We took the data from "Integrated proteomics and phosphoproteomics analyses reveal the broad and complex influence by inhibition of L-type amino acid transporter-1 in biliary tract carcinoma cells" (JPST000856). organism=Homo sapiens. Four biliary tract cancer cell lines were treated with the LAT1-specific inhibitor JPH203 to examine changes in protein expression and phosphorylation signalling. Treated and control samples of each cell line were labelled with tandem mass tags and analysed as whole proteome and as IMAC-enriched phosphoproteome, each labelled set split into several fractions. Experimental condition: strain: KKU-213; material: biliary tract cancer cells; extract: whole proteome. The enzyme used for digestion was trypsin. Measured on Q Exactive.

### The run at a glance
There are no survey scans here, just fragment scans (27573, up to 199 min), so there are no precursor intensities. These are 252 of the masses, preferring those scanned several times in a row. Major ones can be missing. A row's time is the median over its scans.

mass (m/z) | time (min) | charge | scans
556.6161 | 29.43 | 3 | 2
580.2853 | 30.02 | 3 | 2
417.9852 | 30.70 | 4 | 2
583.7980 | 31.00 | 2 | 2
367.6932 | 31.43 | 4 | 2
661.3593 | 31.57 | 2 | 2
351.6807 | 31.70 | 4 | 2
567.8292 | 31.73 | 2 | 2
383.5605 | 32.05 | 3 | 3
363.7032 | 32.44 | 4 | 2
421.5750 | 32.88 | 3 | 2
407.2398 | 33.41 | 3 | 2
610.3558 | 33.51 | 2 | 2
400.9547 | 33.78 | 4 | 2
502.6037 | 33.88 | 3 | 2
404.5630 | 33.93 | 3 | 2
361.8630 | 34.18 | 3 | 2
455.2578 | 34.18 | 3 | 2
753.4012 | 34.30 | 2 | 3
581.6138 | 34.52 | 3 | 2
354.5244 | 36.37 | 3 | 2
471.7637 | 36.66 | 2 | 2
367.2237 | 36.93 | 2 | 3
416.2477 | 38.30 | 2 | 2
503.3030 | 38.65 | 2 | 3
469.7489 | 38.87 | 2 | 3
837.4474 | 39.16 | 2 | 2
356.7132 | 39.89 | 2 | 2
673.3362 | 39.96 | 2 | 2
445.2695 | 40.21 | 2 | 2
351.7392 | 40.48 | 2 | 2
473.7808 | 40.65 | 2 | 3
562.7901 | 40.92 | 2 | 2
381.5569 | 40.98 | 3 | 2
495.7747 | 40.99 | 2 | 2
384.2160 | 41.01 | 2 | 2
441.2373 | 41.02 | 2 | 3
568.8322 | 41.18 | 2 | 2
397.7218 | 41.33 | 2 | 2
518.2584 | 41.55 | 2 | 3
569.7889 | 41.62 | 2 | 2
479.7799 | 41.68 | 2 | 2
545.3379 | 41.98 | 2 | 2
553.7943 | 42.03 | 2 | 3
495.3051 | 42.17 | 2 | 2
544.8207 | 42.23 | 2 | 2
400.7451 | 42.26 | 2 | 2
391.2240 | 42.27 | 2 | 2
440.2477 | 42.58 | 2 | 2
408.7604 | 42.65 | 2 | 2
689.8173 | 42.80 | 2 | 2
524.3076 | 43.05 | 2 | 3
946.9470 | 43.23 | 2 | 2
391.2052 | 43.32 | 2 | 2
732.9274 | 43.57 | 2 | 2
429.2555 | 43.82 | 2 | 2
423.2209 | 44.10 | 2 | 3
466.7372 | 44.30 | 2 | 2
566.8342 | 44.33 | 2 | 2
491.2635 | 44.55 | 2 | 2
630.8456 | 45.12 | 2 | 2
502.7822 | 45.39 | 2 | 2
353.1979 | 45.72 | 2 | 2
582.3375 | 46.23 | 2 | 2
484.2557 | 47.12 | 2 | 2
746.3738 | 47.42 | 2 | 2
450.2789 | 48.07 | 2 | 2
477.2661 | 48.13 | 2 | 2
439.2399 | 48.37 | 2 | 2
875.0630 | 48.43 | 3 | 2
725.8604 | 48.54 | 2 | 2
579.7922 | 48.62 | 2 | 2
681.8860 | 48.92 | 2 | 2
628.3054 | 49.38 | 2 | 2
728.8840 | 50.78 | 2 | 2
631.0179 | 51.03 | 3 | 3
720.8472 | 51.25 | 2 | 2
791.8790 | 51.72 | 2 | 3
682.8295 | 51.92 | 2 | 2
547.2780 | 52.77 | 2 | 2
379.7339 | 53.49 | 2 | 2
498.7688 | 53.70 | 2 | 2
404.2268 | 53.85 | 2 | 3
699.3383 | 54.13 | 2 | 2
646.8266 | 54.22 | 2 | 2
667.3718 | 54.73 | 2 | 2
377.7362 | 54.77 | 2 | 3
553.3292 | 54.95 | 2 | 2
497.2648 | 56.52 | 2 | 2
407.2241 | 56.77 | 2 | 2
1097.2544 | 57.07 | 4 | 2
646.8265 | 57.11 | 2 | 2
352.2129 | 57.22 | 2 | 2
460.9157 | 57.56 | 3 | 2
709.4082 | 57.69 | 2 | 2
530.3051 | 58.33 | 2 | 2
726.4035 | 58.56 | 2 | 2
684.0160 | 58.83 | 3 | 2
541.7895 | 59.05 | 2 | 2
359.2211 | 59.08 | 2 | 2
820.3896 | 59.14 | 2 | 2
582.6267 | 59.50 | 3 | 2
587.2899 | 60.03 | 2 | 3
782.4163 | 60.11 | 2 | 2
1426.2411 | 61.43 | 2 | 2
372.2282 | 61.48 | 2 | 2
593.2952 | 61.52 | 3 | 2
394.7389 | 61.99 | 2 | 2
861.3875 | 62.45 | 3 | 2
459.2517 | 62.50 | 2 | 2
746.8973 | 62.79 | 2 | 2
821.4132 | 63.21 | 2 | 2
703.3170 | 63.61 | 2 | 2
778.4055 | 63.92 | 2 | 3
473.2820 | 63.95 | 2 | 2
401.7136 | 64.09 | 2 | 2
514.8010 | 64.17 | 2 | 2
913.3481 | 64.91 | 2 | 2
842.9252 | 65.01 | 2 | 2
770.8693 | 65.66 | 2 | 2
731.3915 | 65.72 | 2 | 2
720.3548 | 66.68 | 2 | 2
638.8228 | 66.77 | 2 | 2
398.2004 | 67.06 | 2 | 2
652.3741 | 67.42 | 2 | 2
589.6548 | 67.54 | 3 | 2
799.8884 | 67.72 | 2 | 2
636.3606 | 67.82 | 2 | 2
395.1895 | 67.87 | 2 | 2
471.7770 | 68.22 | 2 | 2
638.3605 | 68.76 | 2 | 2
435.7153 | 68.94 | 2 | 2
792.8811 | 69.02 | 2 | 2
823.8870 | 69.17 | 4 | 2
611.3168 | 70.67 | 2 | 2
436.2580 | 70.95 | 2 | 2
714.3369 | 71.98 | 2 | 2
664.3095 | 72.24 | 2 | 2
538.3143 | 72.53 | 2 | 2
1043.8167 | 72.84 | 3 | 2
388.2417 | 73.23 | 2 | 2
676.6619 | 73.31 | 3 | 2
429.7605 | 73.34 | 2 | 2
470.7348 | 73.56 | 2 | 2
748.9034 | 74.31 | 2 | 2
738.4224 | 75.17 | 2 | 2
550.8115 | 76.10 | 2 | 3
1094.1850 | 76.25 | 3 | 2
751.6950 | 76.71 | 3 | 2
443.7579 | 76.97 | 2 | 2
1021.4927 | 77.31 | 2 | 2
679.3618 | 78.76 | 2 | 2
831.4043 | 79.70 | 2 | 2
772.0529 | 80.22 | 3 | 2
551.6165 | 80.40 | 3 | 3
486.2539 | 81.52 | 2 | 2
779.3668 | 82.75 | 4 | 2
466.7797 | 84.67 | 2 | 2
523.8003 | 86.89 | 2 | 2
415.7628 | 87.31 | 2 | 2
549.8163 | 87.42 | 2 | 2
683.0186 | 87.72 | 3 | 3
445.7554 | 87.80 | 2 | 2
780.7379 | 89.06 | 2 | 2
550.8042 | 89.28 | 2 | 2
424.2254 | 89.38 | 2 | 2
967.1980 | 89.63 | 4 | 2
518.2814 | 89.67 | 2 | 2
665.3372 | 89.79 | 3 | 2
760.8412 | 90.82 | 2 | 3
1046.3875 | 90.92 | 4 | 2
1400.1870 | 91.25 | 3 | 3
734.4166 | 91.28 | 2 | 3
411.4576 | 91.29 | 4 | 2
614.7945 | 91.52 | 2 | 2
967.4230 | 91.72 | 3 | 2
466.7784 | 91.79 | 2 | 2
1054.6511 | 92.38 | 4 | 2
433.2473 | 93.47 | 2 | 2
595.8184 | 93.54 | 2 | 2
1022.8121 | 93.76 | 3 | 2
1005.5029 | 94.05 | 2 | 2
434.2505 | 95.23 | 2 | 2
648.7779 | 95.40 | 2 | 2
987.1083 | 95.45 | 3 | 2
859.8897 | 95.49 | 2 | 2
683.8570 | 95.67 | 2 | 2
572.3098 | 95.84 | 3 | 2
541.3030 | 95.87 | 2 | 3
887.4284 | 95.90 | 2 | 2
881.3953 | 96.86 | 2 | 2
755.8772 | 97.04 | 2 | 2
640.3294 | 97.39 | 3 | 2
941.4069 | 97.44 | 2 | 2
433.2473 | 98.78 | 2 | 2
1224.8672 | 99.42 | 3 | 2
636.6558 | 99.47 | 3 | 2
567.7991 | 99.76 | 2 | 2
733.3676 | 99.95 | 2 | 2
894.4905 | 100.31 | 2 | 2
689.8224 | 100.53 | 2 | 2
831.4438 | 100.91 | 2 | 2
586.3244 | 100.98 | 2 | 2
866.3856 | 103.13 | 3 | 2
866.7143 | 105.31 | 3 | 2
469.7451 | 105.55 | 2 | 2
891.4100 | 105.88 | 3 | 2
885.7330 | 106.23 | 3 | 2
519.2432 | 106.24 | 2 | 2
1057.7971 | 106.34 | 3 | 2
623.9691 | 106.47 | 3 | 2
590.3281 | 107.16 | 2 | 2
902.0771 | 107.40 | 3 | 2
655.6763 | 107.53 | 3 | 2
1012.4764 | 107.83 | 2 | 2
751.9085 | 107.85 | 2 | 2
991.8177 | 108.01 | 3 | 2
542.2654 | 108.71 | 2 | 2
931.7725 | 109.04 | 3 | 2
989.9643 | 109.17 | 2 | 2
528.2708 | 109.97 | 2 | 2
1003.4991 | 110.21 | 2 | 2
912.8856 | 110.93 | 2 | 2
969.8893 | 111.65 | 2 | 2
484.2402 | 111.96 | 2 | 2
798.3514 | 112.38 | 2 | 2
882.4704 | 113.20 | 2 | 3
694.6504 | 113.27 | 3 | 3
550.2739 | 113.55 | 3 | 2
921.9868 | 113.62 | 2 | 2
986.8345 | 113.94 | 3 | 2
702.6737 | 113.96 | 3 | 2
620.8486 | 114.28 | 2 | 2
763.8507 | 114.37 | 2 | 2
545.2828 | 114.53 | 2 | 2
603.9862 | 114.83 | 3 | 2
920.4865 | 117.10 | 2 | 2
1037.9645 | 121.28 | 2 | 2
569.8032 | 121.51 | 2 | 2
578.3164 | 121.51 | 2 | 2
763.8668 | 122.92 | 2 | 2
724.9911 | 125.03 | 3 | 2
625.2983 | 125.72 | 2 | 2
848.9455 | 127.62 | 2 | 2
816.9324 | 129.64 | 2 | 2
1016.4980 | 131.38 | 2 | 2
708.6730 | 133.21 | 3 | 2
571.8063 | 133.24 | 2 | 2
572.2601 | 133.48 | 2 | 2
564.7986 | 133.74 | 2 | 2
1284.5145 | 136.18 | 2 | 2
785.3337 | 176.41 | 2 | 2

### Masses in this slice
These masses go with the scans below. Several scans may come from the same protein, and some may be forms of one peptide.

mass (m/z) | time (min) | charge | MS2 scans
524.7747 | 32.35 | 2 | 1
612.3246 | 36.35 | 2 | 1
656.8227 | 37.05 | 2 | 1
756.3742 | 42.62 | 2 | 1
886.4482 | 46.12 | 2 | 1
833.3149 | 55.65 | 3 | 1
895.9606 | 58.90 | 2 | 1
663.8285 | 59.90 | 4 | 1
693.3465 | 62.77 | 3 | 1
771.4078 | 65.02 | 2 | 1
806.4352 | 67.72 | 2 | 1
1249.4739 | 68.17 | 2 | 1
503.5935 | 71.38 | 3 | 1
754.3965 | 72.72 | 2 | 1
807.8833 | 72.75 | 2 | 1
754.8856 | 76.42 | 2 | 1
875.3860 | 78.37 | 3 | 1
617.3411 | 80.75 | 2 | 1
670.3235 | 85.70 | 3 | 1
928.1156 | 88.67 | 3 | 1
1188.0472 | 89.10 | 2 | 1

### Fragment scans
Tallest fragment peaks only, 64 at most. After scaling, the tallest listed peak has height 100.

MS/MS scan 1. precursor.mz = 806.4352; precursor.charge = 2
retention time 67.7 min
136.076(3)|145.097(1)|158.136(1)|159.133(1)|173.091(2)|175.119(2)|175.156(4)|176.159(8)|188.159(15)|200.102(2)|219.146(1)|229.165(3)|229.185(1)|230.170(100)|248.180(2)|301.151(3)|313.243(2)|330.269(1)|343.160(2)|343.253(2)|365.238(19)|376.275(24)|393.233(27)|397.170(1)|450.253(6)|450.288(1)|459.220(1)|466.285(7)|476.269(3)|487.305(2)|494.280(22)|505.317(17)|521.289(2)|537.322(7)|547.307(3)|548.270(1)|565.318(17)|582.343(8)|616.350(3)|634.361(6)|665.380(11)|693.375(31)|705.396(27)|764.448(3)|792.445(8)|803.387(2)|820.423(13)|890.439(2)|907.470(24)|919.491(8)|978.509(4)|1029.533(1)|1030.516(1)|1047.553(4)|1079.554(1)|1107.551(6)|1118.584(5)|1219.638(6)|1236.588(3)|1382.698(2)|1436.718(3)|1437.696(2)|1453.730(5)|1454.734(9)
First choice: (+229.16)-YTAQVDAEEK(+229.16), 99%
Ions assigned: 136.076 is Y immonium; 145.097 is internal TA-CO; 173.091 is internal TA; 200.102 is internal AQ; 230.170 is whole tag; 301.151 is internal TAQ; 343.160 is internal QVD; 365.238 is a1; 376.275 is y1; 393.233 is b1; 466.285 is a2; 476.269 is b2-H2O; 487.305 is y2-H2O; 494.280 is b2; 505.317 is y2; 537.322 is a3; 547.307 is b3-H2O; 565.318 is b3; 616.350 is y3-H2O; 634.361 is y3; 665.380 is a4; 693.375 is b4; 705.396 is y4; 764.448 is a5; 792.445 is b5; 820.423 is y5; 890.439 is b6-NH3; 907.470 is b6; 919.491 is y6; 978.509 is b7; 1029.533 is y7-H2O; 1030.516 is y7-NH3; 1047.553 is y7; 1079.554 is a8; 1107.551 is b8; 1118.584 is y8; 1219.638 is y9; 1236.588 is b9

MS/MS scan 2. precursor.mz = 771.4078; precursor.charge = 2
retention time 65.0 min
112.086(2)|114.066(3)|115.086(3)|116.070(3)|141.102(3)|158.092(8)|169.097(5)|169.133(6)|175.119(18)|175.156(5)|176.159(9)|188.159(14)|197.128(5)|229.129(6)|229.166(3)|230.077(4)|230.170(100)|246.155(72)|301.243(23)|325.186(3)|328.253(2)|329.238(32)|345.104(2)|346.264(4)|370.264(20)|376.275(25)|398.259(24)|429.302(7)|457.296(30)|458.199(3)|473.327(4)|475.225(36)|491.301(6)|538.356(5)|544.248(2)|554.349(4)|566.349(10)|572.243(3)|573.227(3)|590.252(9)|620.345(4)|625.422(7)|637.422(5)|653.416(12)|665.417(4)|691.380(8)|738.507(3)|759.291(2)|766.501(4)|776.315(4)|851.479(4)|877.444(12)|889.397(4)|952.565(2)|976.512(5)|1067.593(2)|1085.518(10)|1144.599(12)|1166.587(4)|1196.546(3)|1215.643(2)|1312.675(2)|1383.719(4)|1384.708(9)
First choice: (+229.16)-VQPVIGEN(+0.98)GGDAR, 99%
Ions assigned: 112.086 is R-NH3 immonium; 158.092 is y1-NH3; 169.133 is internal PV-CO; 175.119 is y1; 197.128 is internal PV; 229.129 is y2-NH3; 230.077 is internal N(+0.98)GG; 230.170 is whole tag; 246.155 is y2; 301.243 is a1; 325.186 is internal QPV; 329.238 is b1; 345.104 is internal N(+0.98)GGD; 429.302 is a2; 457.296 is b2; 458.199 is y5-NH3; 475.225 is y5; 554.349 is b3; 572.243 is y6-H2O; 573.227 is y6-NH3; 590.252 is y6; 625.422 is a4; 653.416 is b4; 738.507 is a5; 759.291 is y8-NH3; 766.501 is b5; 776.315 is y8; 889.397 is y9; 952.565 is b7; 1067.593 is b8; 1085.518 is y11; 1196.546 is y12-NH3

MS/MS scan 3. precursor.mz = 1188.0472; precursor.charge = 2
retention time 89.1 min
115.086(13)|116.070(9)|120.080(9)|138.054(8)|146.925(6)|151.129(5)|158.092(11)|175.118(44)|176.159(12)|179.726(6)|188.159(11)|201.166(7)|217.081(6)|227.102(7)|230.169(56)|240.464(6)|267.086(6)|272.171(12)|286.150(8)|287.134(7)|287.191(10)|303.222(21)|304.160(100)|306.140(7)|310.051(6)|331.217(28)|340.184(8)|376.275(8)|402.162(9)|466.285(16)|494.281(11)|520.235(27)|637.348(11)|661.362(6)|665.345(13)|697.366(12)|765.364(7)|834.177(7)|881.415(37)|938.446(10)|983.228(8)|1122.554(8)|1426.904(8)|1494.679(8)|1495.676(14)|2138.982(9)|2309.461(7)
First choice: (+229.16)-TYGNTDGPETGFSAIDTDER, 90%
Ions assigned: 120.080 is F immonium; 158.092 is y1-NH3; 175.118 is y1; 217.081 is internal TD; 227.102 is internal PE; 230.169 is whole tag; 286.150 is y2-H2O; 287.134 is y2-NH3; 303.222 is a1; 304.160 is y2; 331.217 is b1; 402.162 is y3-NH3; 466.285 is a2; 494.281 is b2; 520.235 is y4; 637.348 is a4; 665.345 is b4; 881.415 is b6; 938.446 is b7; 1494.679 is y14

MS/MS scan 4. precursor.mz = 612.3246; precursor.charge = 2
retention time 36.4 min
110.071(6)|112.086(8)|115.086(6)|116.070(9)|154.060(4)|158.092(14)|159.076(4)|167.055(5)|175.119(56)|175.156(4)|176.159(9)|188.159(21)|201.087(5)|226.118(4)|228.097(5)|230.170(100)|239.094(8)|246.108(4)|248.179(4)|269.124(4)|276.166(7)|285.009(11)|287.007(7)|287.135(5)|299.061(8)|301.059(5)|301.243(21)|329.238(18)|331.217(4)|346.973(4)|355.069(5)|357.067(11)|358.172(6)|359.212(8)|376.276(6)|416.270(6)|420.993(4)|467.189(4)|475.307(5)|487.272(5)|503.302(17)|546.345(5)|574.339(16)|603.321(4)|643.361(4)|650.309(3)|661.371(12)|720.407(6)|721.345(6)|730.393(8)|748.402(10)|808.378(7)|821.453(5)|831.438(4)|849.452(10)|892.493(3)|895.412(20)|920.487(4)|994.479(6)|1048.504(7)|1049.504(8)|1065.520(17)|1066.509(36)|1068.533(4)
First choice: (+229.16)-VSSASSTAER, 99%
Ions assigned: 112.086 is R-NH3 immonium; 158.092 is y1-NH3; 175.119 is y1; 228.097 is internal SSA-H2O; 230.170 is whole tag; 246.108 is internal SSA; 287.135 is y2-NH3; 301.243 is a1; 329.238 is b1; 358.172 is y3-NH3; 416.270 is b2; 475.307 is a3; 503.302 is b3; 546.345 is a4; 574.339 is b4; 603.321 is precursor-H2O++; 643.361 is b5-H2O; 650.309 is y6; 661.371 is b5; 720.407 is a6; 721.345 is y7; 730.393 is b6-H2O; 748.402 is b6; 808.378 is y8; 821.453 is a7; 831.438 is b7-H2O; 849.452 is b7; 892.493 is a8; 895.412 is y9; 920.487 is b8

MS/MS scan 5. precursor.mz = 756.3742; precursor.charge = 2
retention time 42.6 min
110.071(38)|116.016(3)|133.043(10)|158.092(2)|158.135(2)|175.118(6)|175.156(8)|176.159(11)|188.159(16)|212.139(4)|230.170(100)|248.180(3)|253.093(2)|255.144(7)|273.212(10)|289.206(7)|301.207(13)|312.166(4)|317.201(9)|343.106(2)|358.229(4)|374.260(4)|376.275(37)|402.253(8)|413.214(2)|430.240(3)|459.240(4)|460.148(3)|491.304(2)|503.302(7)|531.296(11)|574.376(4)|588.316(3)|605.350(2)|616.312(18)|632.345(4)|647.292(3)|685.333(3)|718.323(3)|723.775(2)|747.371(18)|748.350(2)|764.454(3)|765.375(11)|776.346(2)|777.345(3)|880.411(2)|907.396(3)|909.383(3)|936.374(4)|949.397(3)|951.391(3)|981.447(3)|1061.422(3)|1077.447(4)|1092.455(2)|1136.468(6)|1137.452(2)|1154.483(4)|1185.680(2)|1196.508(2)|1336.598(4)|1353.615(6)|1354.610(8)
First choice: (+229.16)-ATETDC(+57.02)NDK(+229.16), 99%
Ions assigned: 133.043 is C(cam) immonium; 230.170 is whole tag; 273.212 is a1; 301.207 is b1; 374.260 is a2; 376.275 is y1; 402.253 is b2; 491.304 is y2; 503.302 is a3; 531.296 is b3; 588.316 is y3-NH3; 605.350 is y3; 632.345 is b4; 747.371 is b5; 748.350 is y4-NH3; 765.375 is y4; 907.396 is b6; 981.447 is y6; 1136.468 is b8

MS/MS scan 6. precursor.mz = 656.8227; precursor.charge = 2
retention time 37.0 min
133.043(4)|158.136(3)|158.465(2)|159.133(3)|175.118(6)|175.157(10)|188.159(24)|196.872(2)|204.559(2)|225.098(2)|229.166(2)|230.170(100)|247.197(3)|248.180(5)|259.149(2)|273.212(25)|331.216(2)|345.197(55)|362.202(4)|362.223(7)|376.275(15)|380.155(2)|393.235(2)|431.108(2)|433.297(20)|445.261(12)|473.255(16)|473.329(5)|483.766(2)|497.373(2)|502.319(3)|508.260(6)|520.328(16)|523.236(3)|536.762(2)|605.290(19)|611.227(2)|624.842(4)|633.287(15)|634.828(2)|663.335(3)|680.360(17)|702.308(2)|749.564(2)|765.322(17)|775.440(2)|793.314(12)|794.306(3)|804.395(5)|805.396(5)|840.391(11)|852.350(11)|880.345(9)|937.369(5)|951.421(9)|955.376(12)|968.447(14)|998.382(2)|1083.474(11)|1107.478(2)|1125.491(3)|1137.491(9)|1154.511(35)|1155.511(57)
First choice: (+229.16)-DQC(+57.02)C(+57.02)SGK(+229.16), 99%
Ions assigned: 133.043 is C(cam) immonium; 230.170 is whole tag; 345.197 is b1; 376.275 is y1; 433.297 is y2; 445.261 is a2; 473.255 is b2; 502.319 is y3-H2O; 520.328 is y3; 605.290 is a3; 633.287 is b3; 663.335 is y4-NH3; 680.360 is y4; 765.322 is a4; 793.314 is b4; 840.391 is y5; 852.350 is a5; 880.345 is b5; 937.369 is b6; 951.421 is y6-NH3; 968.447 is y6

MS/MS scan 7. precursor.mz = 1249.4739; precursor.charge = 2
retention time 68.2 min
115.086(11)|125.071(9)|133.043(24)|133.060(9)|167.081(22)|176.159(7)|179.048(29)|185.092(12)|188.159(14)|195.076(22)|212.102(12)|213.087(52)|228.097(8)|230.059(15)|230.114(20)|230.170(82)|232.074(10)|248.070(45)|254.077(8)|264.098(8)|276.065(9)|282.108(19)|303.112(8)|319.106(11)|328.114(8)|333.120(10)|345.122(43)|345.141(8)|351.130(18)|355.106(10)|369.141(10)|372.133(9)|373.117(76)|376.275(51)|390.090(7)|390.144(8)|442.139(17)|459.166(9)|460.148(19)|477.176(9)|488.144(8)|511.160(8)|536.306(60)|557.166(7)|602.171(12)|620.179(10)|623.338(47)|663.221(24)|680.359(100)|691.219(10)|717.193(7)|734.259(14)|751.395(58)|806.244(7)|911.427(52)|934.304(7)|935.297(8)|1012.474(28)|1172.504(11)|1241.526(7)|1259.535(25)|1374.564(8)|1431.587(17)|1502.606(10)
First choice: (+42.01)-M(+15.99)DPNC(+57.02)SC(+57.02)ATGGSC(+57.02)TC(+57.02)TGSC(+57.02)K(+229.16), 60%; else anything else, 40%
Ions assigned: 133.043 is C(cam) immonium; 230.170 is whole tag; 376.275 is y1; 536.306 is y2; 623.338 is y3; 680.359 is y4

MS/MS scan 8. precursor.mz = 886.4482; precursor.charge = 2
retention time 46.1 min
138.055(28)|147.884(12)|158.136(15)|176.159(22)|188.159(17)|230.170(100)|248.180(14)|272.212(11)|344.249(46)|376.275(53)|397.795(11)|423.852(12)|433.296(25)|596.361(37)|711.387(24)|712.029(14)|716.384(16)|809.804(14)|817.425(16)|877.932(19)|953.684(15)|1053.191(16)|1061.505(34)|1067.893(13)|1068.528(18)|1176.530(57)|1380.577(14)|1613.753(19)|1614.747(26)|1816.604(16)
First choice: (+229.16)-RSNEETDDYGK(+229.16), 99%
Ions assigned: 230.170 is whole tag; 376.275 is y1; 433.296 is y2; 596.361 is y3; 711.387 is y4; 716.384 is b4; 877.932 is precursor-NH3++; 1061.505 is b7; 1176.530 is b8

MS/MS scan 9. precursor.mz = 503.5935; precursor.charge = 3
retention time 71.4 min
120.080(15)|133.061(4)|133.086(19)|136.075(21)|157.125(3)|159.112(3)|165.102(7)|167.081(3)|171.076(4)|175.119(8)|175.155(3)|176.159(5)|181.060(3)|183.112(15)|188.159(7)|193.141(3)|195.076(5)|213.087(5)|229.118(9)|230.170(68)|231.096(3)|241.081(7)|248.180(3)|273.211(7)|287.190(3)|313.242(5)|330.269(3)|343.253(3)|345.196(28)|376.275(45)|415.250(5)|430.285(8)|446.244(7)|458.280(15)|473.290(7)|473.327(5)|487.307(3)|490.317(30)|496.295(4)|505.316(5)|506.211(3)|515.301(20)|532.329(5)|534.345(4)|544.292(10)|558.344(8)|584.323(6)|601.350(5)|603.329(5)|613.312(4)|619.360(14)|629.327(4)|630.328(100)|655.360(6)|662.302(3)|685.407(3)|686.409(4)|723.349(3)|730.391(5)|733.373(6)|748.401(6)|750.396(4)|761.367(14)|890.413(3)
First choice: (+229.16)-DLGN(+0.98)MEENK(+229.16), 99%
Ions assigned: 230.170 is whole tag; 345.196 is b1; 376.275 is y1; 430.285 is a2; 458.280 is b2; 473.290 is y2-NH3; 487.307 is a3; 490.317 is y2; 515.301 is b3; 601.350 is y3-H2O; 619.360 is y3; 630.328 is b4; 730.391 is y4-H2O; 733.373 is a5; 748.401 is y4; 761.367 is b5; 890.413 is b6

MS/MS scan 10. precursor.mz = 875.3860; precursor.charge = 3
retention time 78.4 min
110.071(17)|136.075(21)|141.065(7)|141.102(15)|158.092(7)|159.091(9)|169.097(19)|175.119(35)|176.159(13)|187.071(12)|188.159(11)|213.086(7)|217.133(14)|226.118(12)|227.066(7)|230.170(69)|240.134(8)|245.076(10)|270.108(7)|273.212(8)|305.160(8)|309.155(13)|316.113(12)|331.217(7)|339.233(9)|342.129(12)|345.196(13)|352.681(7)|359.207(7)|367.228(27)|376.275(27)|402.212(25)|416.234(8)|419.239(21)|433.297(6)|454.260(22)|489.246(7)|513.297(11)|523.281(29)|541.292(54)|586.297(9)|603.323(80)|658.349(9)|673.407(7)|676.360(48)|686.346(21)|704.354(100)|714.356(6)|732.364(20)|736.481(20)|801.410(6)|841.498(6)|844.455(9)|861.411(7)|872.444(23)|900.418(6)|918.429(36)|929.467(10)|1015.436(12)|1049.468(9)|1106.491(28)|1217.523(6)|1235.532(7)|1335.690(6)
First choice: (+229.16)-HSSYPAGTEDDEGMGEEPSPFR, 99%
Ions assigned: 110.071 is H immonium; 136.075 is Y immonium; 141.102 is internal PA-CO; 158.092 is y1-NH3; 169.097 is internal PA; 175.119 is y1; 187.071 is internal EG; 226.118 is internal PAG; 227.066 is internal ED-H2O; 230.170 is whole tag; 245.076 is internal ED; 305.160 is y2-NH3; 316.113 is internal GEE; 339.233 is a1; 352.681 is b4++; 367.228 is b1; 402.212 is y3-NH3; 419.239 is y3; 454.260 is b2; 489.246 is y4-NH3; 513.297 is a3; 523.281 is b3-H2O; 541.292 is b3; 586.297 is y5-NH3; 603.323 is y5; 676.360 is a4; 686.346 is b4-H2O; 704.354 is b4; 714.356 is y6-H2O; 732.364 is y6; 801.410 is b5; 844.455 is a6; 861.411 is y7; 872.444 is b6; 900.418 is y8-H2O; 918.429 is y8; 929.467 is b7; 1049.468 is y9; 1106.491 is y10; 1217.523 is y11-H2O; 1235.532 is y11

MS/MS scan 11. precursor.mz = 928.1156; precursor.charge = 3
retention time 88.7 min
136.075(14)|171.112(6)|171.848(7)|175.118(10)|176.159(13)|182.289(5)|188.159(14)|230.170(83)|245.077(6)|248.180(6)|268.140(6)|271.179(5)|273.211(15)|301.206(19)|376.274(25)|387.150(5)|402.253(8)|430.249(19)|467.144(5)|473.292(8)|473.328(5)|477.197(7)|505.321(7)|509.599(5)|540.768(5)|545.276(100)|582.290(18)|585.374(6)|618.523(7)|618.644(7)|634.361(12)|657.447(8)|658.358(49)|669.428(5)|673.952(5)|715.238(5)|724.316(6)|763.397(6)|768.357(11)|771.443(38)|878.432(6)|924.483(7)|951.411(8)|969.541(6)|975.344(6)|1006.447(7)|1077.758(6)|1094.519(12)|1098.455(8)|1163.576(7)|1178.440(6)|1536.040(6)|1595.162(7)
First choice: (+229.16)-AEDILPTYDQEDREDEEEK(+229.16), 99%
Ions assigned: 136.075 is Y immonium; 230.170 is whole tag; 245.077 is internal ED; 273.211 is a1; 301.206 is b1; 376.274 is y1; 402.253 is a2; 430.249 is b2; 477.197 is internal PTYD; 505.321 is y2; 545.276 is b3; 582.290 is y7++; 634.361 is y3; 658.358 is b4; 763.397 is y4; 768.357 is y10++; 771.443 is b5; 878.432 is y5; 969.541 is b7; 1006.447 is y14++; 1163.576 is y7

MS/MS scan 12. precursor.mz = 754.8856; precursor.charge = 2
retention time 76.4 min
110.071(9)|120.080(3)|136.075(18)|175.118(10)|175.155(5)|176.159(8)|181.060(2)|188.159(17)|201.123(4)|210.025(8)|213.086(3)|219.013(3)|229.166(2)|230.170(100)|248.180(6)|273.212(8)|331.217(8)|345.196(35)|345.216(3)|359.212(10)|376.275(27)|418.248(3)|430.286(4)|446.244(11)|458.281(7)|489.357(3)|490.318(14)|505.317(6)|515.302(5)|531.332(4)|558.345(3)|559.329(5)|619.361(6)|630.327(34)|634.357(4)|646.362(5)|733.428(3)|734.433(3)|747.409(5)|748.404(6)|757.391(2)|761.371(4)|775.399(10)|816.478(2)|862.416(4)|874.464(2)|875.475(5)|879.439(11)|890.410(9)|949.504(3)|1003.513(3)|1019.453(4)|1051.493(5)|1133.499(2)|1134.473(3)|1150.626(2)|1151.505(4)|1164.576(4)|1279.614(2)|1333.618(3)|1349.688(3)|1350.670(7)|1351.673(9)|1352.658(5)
Same neutral mass as scan 9, at another charge, but 5 min later. Recurring here: scan 9's b3, b4, b5, b6, y1, y2, y3 and y4.
First choice: (+229.16)-DLGN(+0.98)MEENK(+229.16), 99%
Ions assigned: 230.170 is whole tag; 345.196 is b1; 376.275 is y1; 430.286 is a2; 458.281 is b2; 490.318 is y2; 515.302 is b3; 619.361 is y3; 630.327 is b4; 748.404 is y4; 761.371 is b5; 862.416 is y5-NH3; 879.439 is y5; 890.410 is b6; 1019.453 is b7; 1051.493 is y7; 1133.499 is b8; 1164.576 is y8

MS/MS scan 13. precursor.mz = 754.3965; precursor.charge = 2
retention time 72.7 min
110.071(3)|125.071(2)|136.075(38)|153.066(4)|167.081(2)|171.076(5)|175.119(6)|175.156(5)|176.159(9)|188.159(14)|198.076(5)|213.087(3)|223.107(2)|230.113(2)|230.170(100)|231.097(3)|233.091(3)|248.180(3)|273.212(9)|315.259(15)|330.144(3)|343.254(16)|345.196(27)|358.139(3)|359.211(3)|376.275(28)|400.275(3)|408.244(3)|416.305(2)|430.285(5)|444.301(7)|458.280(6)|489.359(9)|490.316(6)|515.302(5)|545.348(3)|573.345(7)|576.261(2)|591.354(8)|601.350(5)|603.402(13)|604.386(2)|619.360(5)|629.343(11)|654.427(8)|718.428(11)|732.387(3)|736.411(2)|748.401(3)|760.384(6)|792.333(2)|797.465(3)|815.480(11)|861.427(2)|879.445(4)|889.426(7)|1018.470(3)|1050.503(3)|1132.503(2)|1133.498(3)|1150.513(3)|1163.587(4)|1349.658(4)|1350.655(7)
Relative to scan 12, this peptide measures about 0.98 Da lighter. The peaks in common include scan 12's b1, b2, b3, y1, y2, y3, y4 and y5. Moved by the same mass: scan 12's b4 to 629.343, b5 to 760.384, b6 to 889.426, b7 to 1018.470, b8 to 1132.503.
First choice: (+229.16)-DLGNMEENK(+229.16), 99%
Ions assigned: 230.170 is whole tag; 345.196 is b1; 376.275 is y1; 430.285 is a2; 458.280 is b2; 490.316 is y2; 515.302 is b3; 601.350 is y3-H2O; 619.360 is y3; 629.343 is b4; 732.387 is a5; 748.401 is y4; 760.384 is b5; 861.427 is y5-H2O; 879.445 is y5; 889.426 is b6; 1018.470 is b7; 1050.503 is y7; 1132.503 is b8; 1133.498 is b8 isotope; 1163.587 is y8

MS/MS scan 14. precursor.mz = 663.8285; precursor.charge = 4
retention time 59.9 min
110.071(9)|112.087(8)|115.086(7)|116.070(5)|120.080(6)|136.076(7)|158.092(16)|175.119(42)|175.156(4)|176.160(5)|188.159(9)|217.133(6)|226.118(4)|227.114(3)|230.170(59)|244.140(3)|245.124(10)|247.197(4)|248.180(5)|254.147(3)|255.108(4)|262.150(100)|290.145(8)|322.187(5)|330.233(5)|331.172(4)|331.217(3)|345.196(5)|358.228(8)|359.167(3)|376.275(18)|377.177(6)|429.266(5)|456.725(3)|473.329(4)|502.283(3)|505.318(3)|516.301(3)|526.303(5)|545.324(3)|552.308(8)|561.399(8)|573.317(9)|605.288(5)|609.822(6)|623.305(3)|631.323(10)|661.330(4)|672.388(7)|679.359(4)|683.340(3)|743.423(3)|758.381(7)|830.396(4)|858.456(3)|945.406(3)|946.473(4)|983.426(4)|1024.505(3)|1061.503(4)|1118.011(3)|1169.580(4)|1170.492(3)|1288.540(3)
First choice: (+229.16)-QASDK(+229.16)DDRPFQGEDVEN(+0.98)SR, 99%
Ions assigned: 112.087 is R-NH3 immonium; 120.080 is F immonium; 158.092 is y1-NH3; 175.119 is y1; 230.170 is whole tag; 244.140 is y2-H2O; 245.124 is y2-NH3; 262.150 is y2; 330.233 is a1; 358.228 is b1; 359.167 is y3-H2O; 377.177 is y3; 429.266 is b2; 516.301 is b3; 552.308 is b6++; 605.288 is y5; 609.822 is b7++; 631.323 is b4; 679.359 is b8-NH3++; 683.340 is b14+++; 1024.505 is b14++

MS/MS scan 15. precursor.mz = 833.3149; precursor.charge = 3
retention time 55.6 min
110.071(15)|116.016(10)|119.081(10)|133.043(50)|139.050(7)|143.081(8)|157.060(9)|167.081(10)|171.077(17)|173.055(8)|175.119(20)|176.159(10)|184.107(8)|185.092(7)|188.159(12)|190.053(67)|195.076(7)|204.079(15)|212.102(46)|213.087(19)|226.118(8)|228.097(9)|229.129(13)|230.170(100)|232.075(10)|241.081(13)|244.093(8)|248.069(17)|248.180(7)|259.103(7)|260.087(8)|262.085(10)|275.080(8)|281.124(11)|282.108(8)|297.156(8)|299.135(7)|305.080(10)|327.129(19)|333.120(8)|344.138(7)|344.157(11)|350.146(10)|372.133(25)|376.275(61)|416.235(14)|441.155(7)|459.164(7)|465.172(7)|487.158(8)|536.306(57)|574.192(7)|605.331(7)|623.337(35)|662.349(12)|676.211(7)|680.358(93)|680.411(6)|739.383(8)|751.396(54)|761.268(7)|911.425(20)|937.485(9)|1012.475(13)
First choice: (+42.01)-M(+15.99)DPNC(+57.02)SC(+57.02)ATGGSC(+57.02)TC(+57.02)TGSC(+57.02)K(+229.16), 90%
Ions assigned: 133.043 is C(cam) immonium; 190.053 is b1; 230.170 is whole tag; 241.081 is b2-CH4SO; 305.080 is b2; 327.129 is internal DPN; 333.120 is internal C(+57.02)AT; 372.133 is internal PNC(+57.02); 376.275 is y1; 459.164 is internal PNC(+57.02)S; 487.158 is internal DPNC(+57.02); 536.306 is y2; 605.331 is y3-H2O; 623.337 is y3; 662.349 is y4-H2O; 676.211 is b5; 680.358 is y4

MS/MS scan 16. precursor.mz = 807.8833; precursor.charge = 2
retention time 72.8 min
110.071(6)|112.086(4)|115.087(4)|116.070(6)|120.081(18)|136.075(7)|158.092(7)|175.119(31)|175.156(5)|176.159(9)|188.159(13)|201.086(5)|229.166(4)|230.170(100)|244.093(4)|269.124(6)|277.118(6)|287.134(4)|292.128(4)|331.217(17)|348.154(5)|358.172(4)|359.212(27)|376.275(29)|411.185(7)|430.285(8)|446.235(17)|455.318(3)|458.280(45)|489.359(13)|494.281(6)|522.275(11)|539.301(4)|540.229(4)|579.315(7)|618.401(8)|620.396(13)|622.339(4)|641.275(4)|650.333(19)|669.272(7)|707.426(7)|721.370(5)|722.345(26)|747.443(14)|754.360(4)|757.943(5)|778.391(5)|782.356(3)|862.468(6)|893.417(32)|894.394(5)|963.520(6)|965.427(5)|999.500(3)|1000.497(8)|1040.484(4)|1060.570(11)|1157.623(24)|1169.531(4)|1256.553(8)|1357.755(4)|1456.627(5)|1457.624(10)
First choice: (+229.16)-EYQAGDFEAAER, 99%
Ions assigned: 112.086 is R-NH3 immonium; 120.081 is F immonium; 136.075 is Y immonium; 158.092 is y1-NH3; 175.119 is y1; 230.170 is whole tag; 244.093 is internal AGD; 287.134 is y2-NH3; 331.217 is a1; 348.154 is internal FEA; 358.172 is y3-NH3; 359.212 is b1; 446.235 is y4; 494.281 is a2; 522.275 is b2; 622.339 is a3; 650.333 is b3; 721.370 is b4; 722.345 is y6; 778.391 is b5; 893.417 is b6; 894.394 is y8; 965.427 is y9; 1040.484 is b7; 1169.531 is b8; 1256.553 is y11

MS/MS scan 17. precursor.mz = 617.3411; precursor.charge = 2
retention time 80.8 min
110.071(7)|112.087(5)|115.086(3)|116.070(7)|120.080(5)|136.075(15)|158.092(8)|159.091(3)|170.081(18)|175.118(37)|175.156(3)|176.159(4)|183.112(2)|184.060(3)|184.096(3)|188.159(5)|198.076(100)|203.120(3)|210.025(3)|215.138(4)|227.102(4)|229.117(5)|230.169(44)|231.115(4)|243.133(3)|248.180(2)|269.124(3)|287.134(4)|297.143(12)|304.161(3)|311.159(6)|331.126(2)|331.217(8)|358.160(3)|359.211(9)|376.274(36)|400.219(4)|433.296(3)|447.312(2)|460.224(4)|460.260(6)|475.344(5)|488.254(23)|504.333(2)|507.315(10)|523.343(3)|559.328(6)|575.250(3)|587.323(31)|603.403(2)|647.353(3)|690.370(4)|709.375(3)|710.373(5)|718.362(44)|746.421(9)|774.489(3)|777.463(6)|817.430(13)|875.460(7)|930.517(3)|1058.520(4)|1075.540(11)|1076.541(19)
First choice: (+229.16)-EEVMVLER, 99%
Ions assigned: 112.087 is R-NH3 immonium; 158.092 is y1-NH3; 175.118 is y1; 230.169 is whole tag; 287.134 is y2-NH3; 304.161 is y2; 331.217 is a1; 359.211 is b1; 400.219 is y3-NH3; 460.260 is a2; 488.254 is b2; 559.328 is a3; 587.323 is b3; 647.353 is y5; 690.370 is a4; 718.362 is b4; 746.421 is y6; 817.430 is b5; 875.460 is y7; 930.517 is b6

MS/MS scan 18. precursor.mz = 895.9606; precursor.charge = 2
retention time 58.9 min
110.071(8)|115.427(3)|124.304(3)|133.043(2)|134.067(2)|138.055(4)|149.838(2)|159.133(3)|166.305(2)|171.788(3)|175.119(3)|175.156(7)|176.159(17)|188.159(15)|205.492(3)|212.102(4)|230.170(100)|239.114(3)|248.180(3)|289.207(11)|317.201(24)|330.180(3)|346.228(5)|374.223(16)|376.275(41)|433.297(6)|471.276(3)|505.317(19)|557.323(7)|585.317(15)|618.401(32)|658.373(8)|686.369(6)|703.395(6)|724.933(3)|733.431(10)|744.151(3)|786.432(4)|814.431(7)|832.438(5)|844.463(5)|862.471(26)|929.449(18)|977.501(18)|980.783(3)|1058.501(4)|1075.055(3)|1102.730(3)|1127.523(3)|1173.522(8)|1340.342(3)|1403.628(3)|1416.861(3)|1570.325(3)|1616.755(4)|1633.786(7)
First choice: (+229.16)-SGPNTQN(+0.98)EDIEK(+229.16), 99%
Ions assigned: 212.102 is internal PN; 230.170 is whole tag; 289.207 is a1; 317.201 is b1; 346.228 is a2; 374.223 is b2; 376.275 is y1; 471.276 is b3; 505.317 is y2; 557.323 is a4; 585.317 is b4; 618.401 is y3; 658.373 is a5; 686.369 is b5; 733.431 is y4; 786.432 is a6; 814.431 is b6; 844.463 is y5-H2O; 862.471 is y5; 929.449 is b7; 977.501 is y6; 1058.501 is b8; 1173.522 is b9

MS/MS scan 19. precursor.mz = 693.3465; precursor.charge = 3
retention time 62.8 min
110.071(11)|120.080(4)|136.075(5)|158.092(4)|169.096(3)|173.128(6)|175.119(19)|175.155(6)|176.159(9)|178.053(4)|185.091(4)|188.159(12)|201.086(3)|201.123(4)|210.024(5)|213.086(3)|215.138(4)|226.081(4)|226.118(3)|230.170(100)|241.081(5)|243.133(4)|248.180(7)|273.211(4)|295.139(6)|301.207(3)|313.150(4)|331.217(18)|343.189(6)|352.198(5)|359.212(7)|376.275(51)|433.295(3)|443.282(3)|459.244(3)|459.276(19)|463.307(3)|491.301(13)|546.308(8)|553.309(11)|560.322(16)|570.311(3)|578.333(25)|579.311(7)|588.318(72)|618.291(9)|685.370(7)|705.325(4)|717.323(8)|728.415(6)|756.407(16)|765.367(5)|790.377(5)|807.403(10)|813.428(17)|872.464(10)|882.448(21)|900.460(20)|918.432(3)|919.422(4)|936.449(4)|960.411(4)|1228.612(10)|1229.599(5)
First choice: (+229.16)-TQEPAGSLEENN(+0.98)SDK(+229.16), 90%; else (+229.16)-TQEPAGSLEEN(+0.98)NSDK(+229.16), 10%
Too few site-determining ions to place the modification firmly.
Ions assigned for the first candidate: 169.096 is internal PA; 173.128 is internal SL-CO; 201.123 is internal SL; 215.138 is internal LE-CO; 226.118 is internal PAG; 230.170 is whole tag; 243.133 is internal LE; 313.150 is internal PAGS; 331.217 is b1; 376.275 is y1; 459.276 is b2; 491.301 is y2; 560.322 is a3; 570.311 is b3-H2O; 578.333 is y3; 588.318 is b3; 685.370 is b4; 728.415 is a5; 756.407 is b5; 790.377 is y5-NH3; 807.403 is y5; 813.428 is b6; 872.464 is a7; 882.448 is b7-H2O; 900.460 is b7; 918.432 is y6-H2O; 919.422 is y6-NH3; 936.449 is y6

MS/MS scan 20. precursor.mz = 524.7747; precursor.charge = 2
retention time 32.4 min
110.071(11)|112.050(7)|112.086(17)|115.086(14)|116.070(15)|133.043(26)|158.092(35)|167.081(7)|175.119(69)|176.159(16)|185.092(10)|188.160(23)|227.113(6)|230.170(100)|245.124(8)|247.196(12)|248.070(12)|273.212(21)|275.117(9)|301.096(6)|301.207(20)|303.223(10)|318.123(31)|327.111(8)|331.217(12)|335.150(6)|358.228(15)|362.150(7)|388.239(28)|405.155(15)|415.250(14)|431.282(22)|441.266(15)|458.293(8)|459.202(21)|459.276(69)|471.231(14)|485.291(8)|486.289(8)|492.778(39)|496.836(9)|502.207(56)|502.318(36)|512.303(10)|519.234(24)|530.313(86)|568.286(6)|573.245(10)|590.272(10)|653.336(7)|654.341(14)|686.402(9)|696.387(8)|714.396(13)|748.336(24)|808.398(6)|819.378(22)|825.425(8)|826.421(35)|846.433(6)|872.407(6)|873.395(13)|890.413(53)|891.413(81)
First choice: (+229.16)-AGTAPSC(+57.02)R, 99%
Ions assigned: 112.086 is R-NH3 immonium; 133.043 is C(cam) immonium; 158.092 is y1-NH3; 167.081 is internal PS-H2O; 175.119 is y1; 185.092 is internal PS; 230.170 is whole tag; 248.070 is internal SC(+57.02); 273.212 is a1; 301.207 is b1; 318.123 is y2-NH3; 335.150 is y2; 358.228 is b2; 405.155 is y3-NH3; 431.282 is a3; 441.266 is b3-H2O; 459.276 is b3; 502.207 is y4-NH3; 502.318 is a4; 512.303 is b4-H2O; 519.234 is y4; 530.313 is b4; 573.245 is y5-NH3; 590.272 is y5; 686.402 is a6; 696.387 is b6-H2O; 714.396 is b6; 748.336 is y7

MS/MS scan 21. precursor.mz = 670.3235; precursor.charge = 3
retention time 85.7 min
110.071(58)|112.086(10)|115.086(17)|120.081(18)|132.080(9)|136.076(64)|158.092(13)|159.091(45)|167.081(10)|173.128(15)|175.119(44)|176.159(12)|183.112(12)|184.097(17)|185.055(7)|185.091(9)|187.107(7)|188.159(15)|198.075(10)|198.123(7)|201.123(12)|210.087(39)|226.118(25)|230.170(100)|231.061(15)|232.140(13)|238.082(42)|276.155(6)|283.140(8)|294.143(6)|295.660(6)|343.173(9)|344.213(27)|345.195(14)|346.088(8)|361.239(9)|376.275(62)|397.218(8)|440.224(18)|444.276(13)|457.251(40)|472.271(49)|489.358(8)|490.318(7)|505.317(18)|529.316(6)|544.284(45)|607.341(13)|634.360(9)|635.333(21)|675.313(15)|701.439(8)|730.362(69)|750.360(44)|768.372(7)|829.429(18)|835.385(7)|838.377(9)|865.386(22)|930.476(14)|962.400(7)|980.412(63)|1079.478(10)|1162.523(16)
First choice: (+229.16)-NQYDN(+0.98)DVTVWSPQGR, 99%
Ions assigned: 112.086 is R-NH3 immonium; 136.076 is Y immonium; 158.092 is y1-NH3; 159.091 is W immonium; 167.081 is internal SP-H2O; 173.128 is internal VT-CO; 175.119 is y1; 183.112 is internal VT-H2O; 185.091 is internal SP; 198.123 is internal PQ-CO; 201.123 is internal VT; 226.118 is internal PQ; 230.170 is whole tag; 231.061 is internal DN(+0.98); 232.140 is y2; 283.140 is internal PQG; 343.173 is y3-NH3; 344.213 is b1; 346.088 is internal DN(+0.98)D; 440.224 is y4-NH3; 444.276 is a2; 457.251 is y4; 472.271 is b2; 544.284 is y5; 607.341 is a3; 635.333 is b3; 730.362 is y6; 750.360 is b4; 829.429 is y7; 865.386 is b5; 930.476 is y8; 962.400 is b6-H2O; 980.412 is b6; 1079.478 is b7; 1162.523 is b8-H2O

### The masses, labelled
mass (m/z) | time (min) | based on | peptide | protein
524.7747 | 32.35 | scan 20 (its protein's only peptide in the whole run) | (+229.16)-AGTAPSC(+57.02)R | CORO7 (rests on one peptide)
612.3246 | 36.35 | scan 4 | (+229.16)-VSSASSTAER | AFDN
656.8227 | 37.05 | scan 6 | (+229.16)-DQC(+57.02)C(+57.02)SGK(+229.16) | OSBP
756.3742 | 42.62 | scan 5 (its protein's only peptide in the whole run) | (+229.16)-ATETDC(+57.02)NDK(+229.16) | BBX (rests on one peptide)
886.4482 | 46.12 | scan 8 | (+229.16)-RSNEETDDYGK(+229.16) | CDK12
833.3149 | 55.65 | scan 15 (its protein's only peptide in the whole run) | (+42.01)-M(+15.99)DPNC(+57.02)SC(+57.02)ATGGSC(+57.02)TC(+57.02)TGSC(+57.02)K(+229.16) | MT1A (rests on one peptide)
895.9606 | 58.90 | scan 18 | (+229.16)-SGPNTQN(+0.98)EDIEK(+229.16) | BMS1
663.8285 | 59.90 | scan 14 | (+229.16)-QASDK(+229.16)DDRPFQGEDVEN(+0.98)SR | AFDN
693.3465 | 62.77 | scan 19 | (+229.16)-TQEPAGSLEENN(+0.98)SDK(+229.16) (site uncertain) | CDK12
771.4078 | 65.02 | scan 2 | (+229.16)-VQPVIGEN(+0.98)GGDAR | OSBP
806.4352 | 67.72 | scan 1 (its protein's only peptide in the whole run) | (+229.16)-YTAQVDAEEK(+229.16) | ATP5PD (rests on one peptide)
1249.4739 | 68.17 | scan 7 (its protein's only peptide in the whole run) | (+42.01)-M(+15.99)DPNC(+57.02)SC(+57.02)ATGGSC(+57.02)TC(+57.02)TGSC(+57.02)K(+229.16) (uncertain) | MT1A, if the peptide is right (rests on one peptide)
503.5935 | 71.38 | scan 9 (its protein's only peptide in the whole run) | (+229.16)-DLGN(+0.98)MEENK(+229.16) | ALCAM (rests on one peptide)
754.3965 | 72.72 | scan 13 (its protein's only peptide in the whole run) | (+229.16)-DLGNMEENK(+229.16) | ALCAM (rests on one peptide)
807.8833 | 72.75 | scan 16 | (+229.16)-EYQAGDFEAAER | OGT
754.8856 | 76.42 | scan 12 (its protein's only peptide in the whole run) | (+229.16)-DLGN(+0.98)MEENK(+229.16) | ALCAM (rests on one peptide)
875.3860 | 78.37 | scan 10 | (+229.16)-HSSYPAGTEDDEGMGEEPSPFR | BAD
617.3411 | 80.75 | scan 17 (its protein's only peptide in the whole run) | (+229.16)-EEVMVLER | CCNK (rests on one peptide)
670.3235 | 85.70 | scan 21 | (+229.16)-NQYDN(+0.98)DVTVWSPQGR | PSMA1
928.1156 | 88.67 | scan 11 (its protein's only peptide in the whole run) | (+229.16)-AEDILPTYDQEDREDEEEK(+229.16) | APOL6 (rests on one peptide)
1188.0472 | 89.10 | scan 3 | (+229.16)-TYGNTDGPETGFSAIDTDER | CDK12

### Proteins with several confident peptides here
- Scans 2 and 6: 2 peptides of Oxysterol-binding protein 1 (OSBP, P22059). These scans cover residues 341-347 and 655-667 of its 807 residues.
- Scans 3, 8 and 19: 3 peptides of Cyclin-dependent kinase 12 (CDK12, Q9NYV4). These scans cover residues 153-163, 1220-1234 and 1337-1356 of its 1490 residues.
- Scans 4 and 14: 2 peptides of Afadin (AFDN, P55196). These scans cover residues 179-197 and 560-569 of its 1824 residues.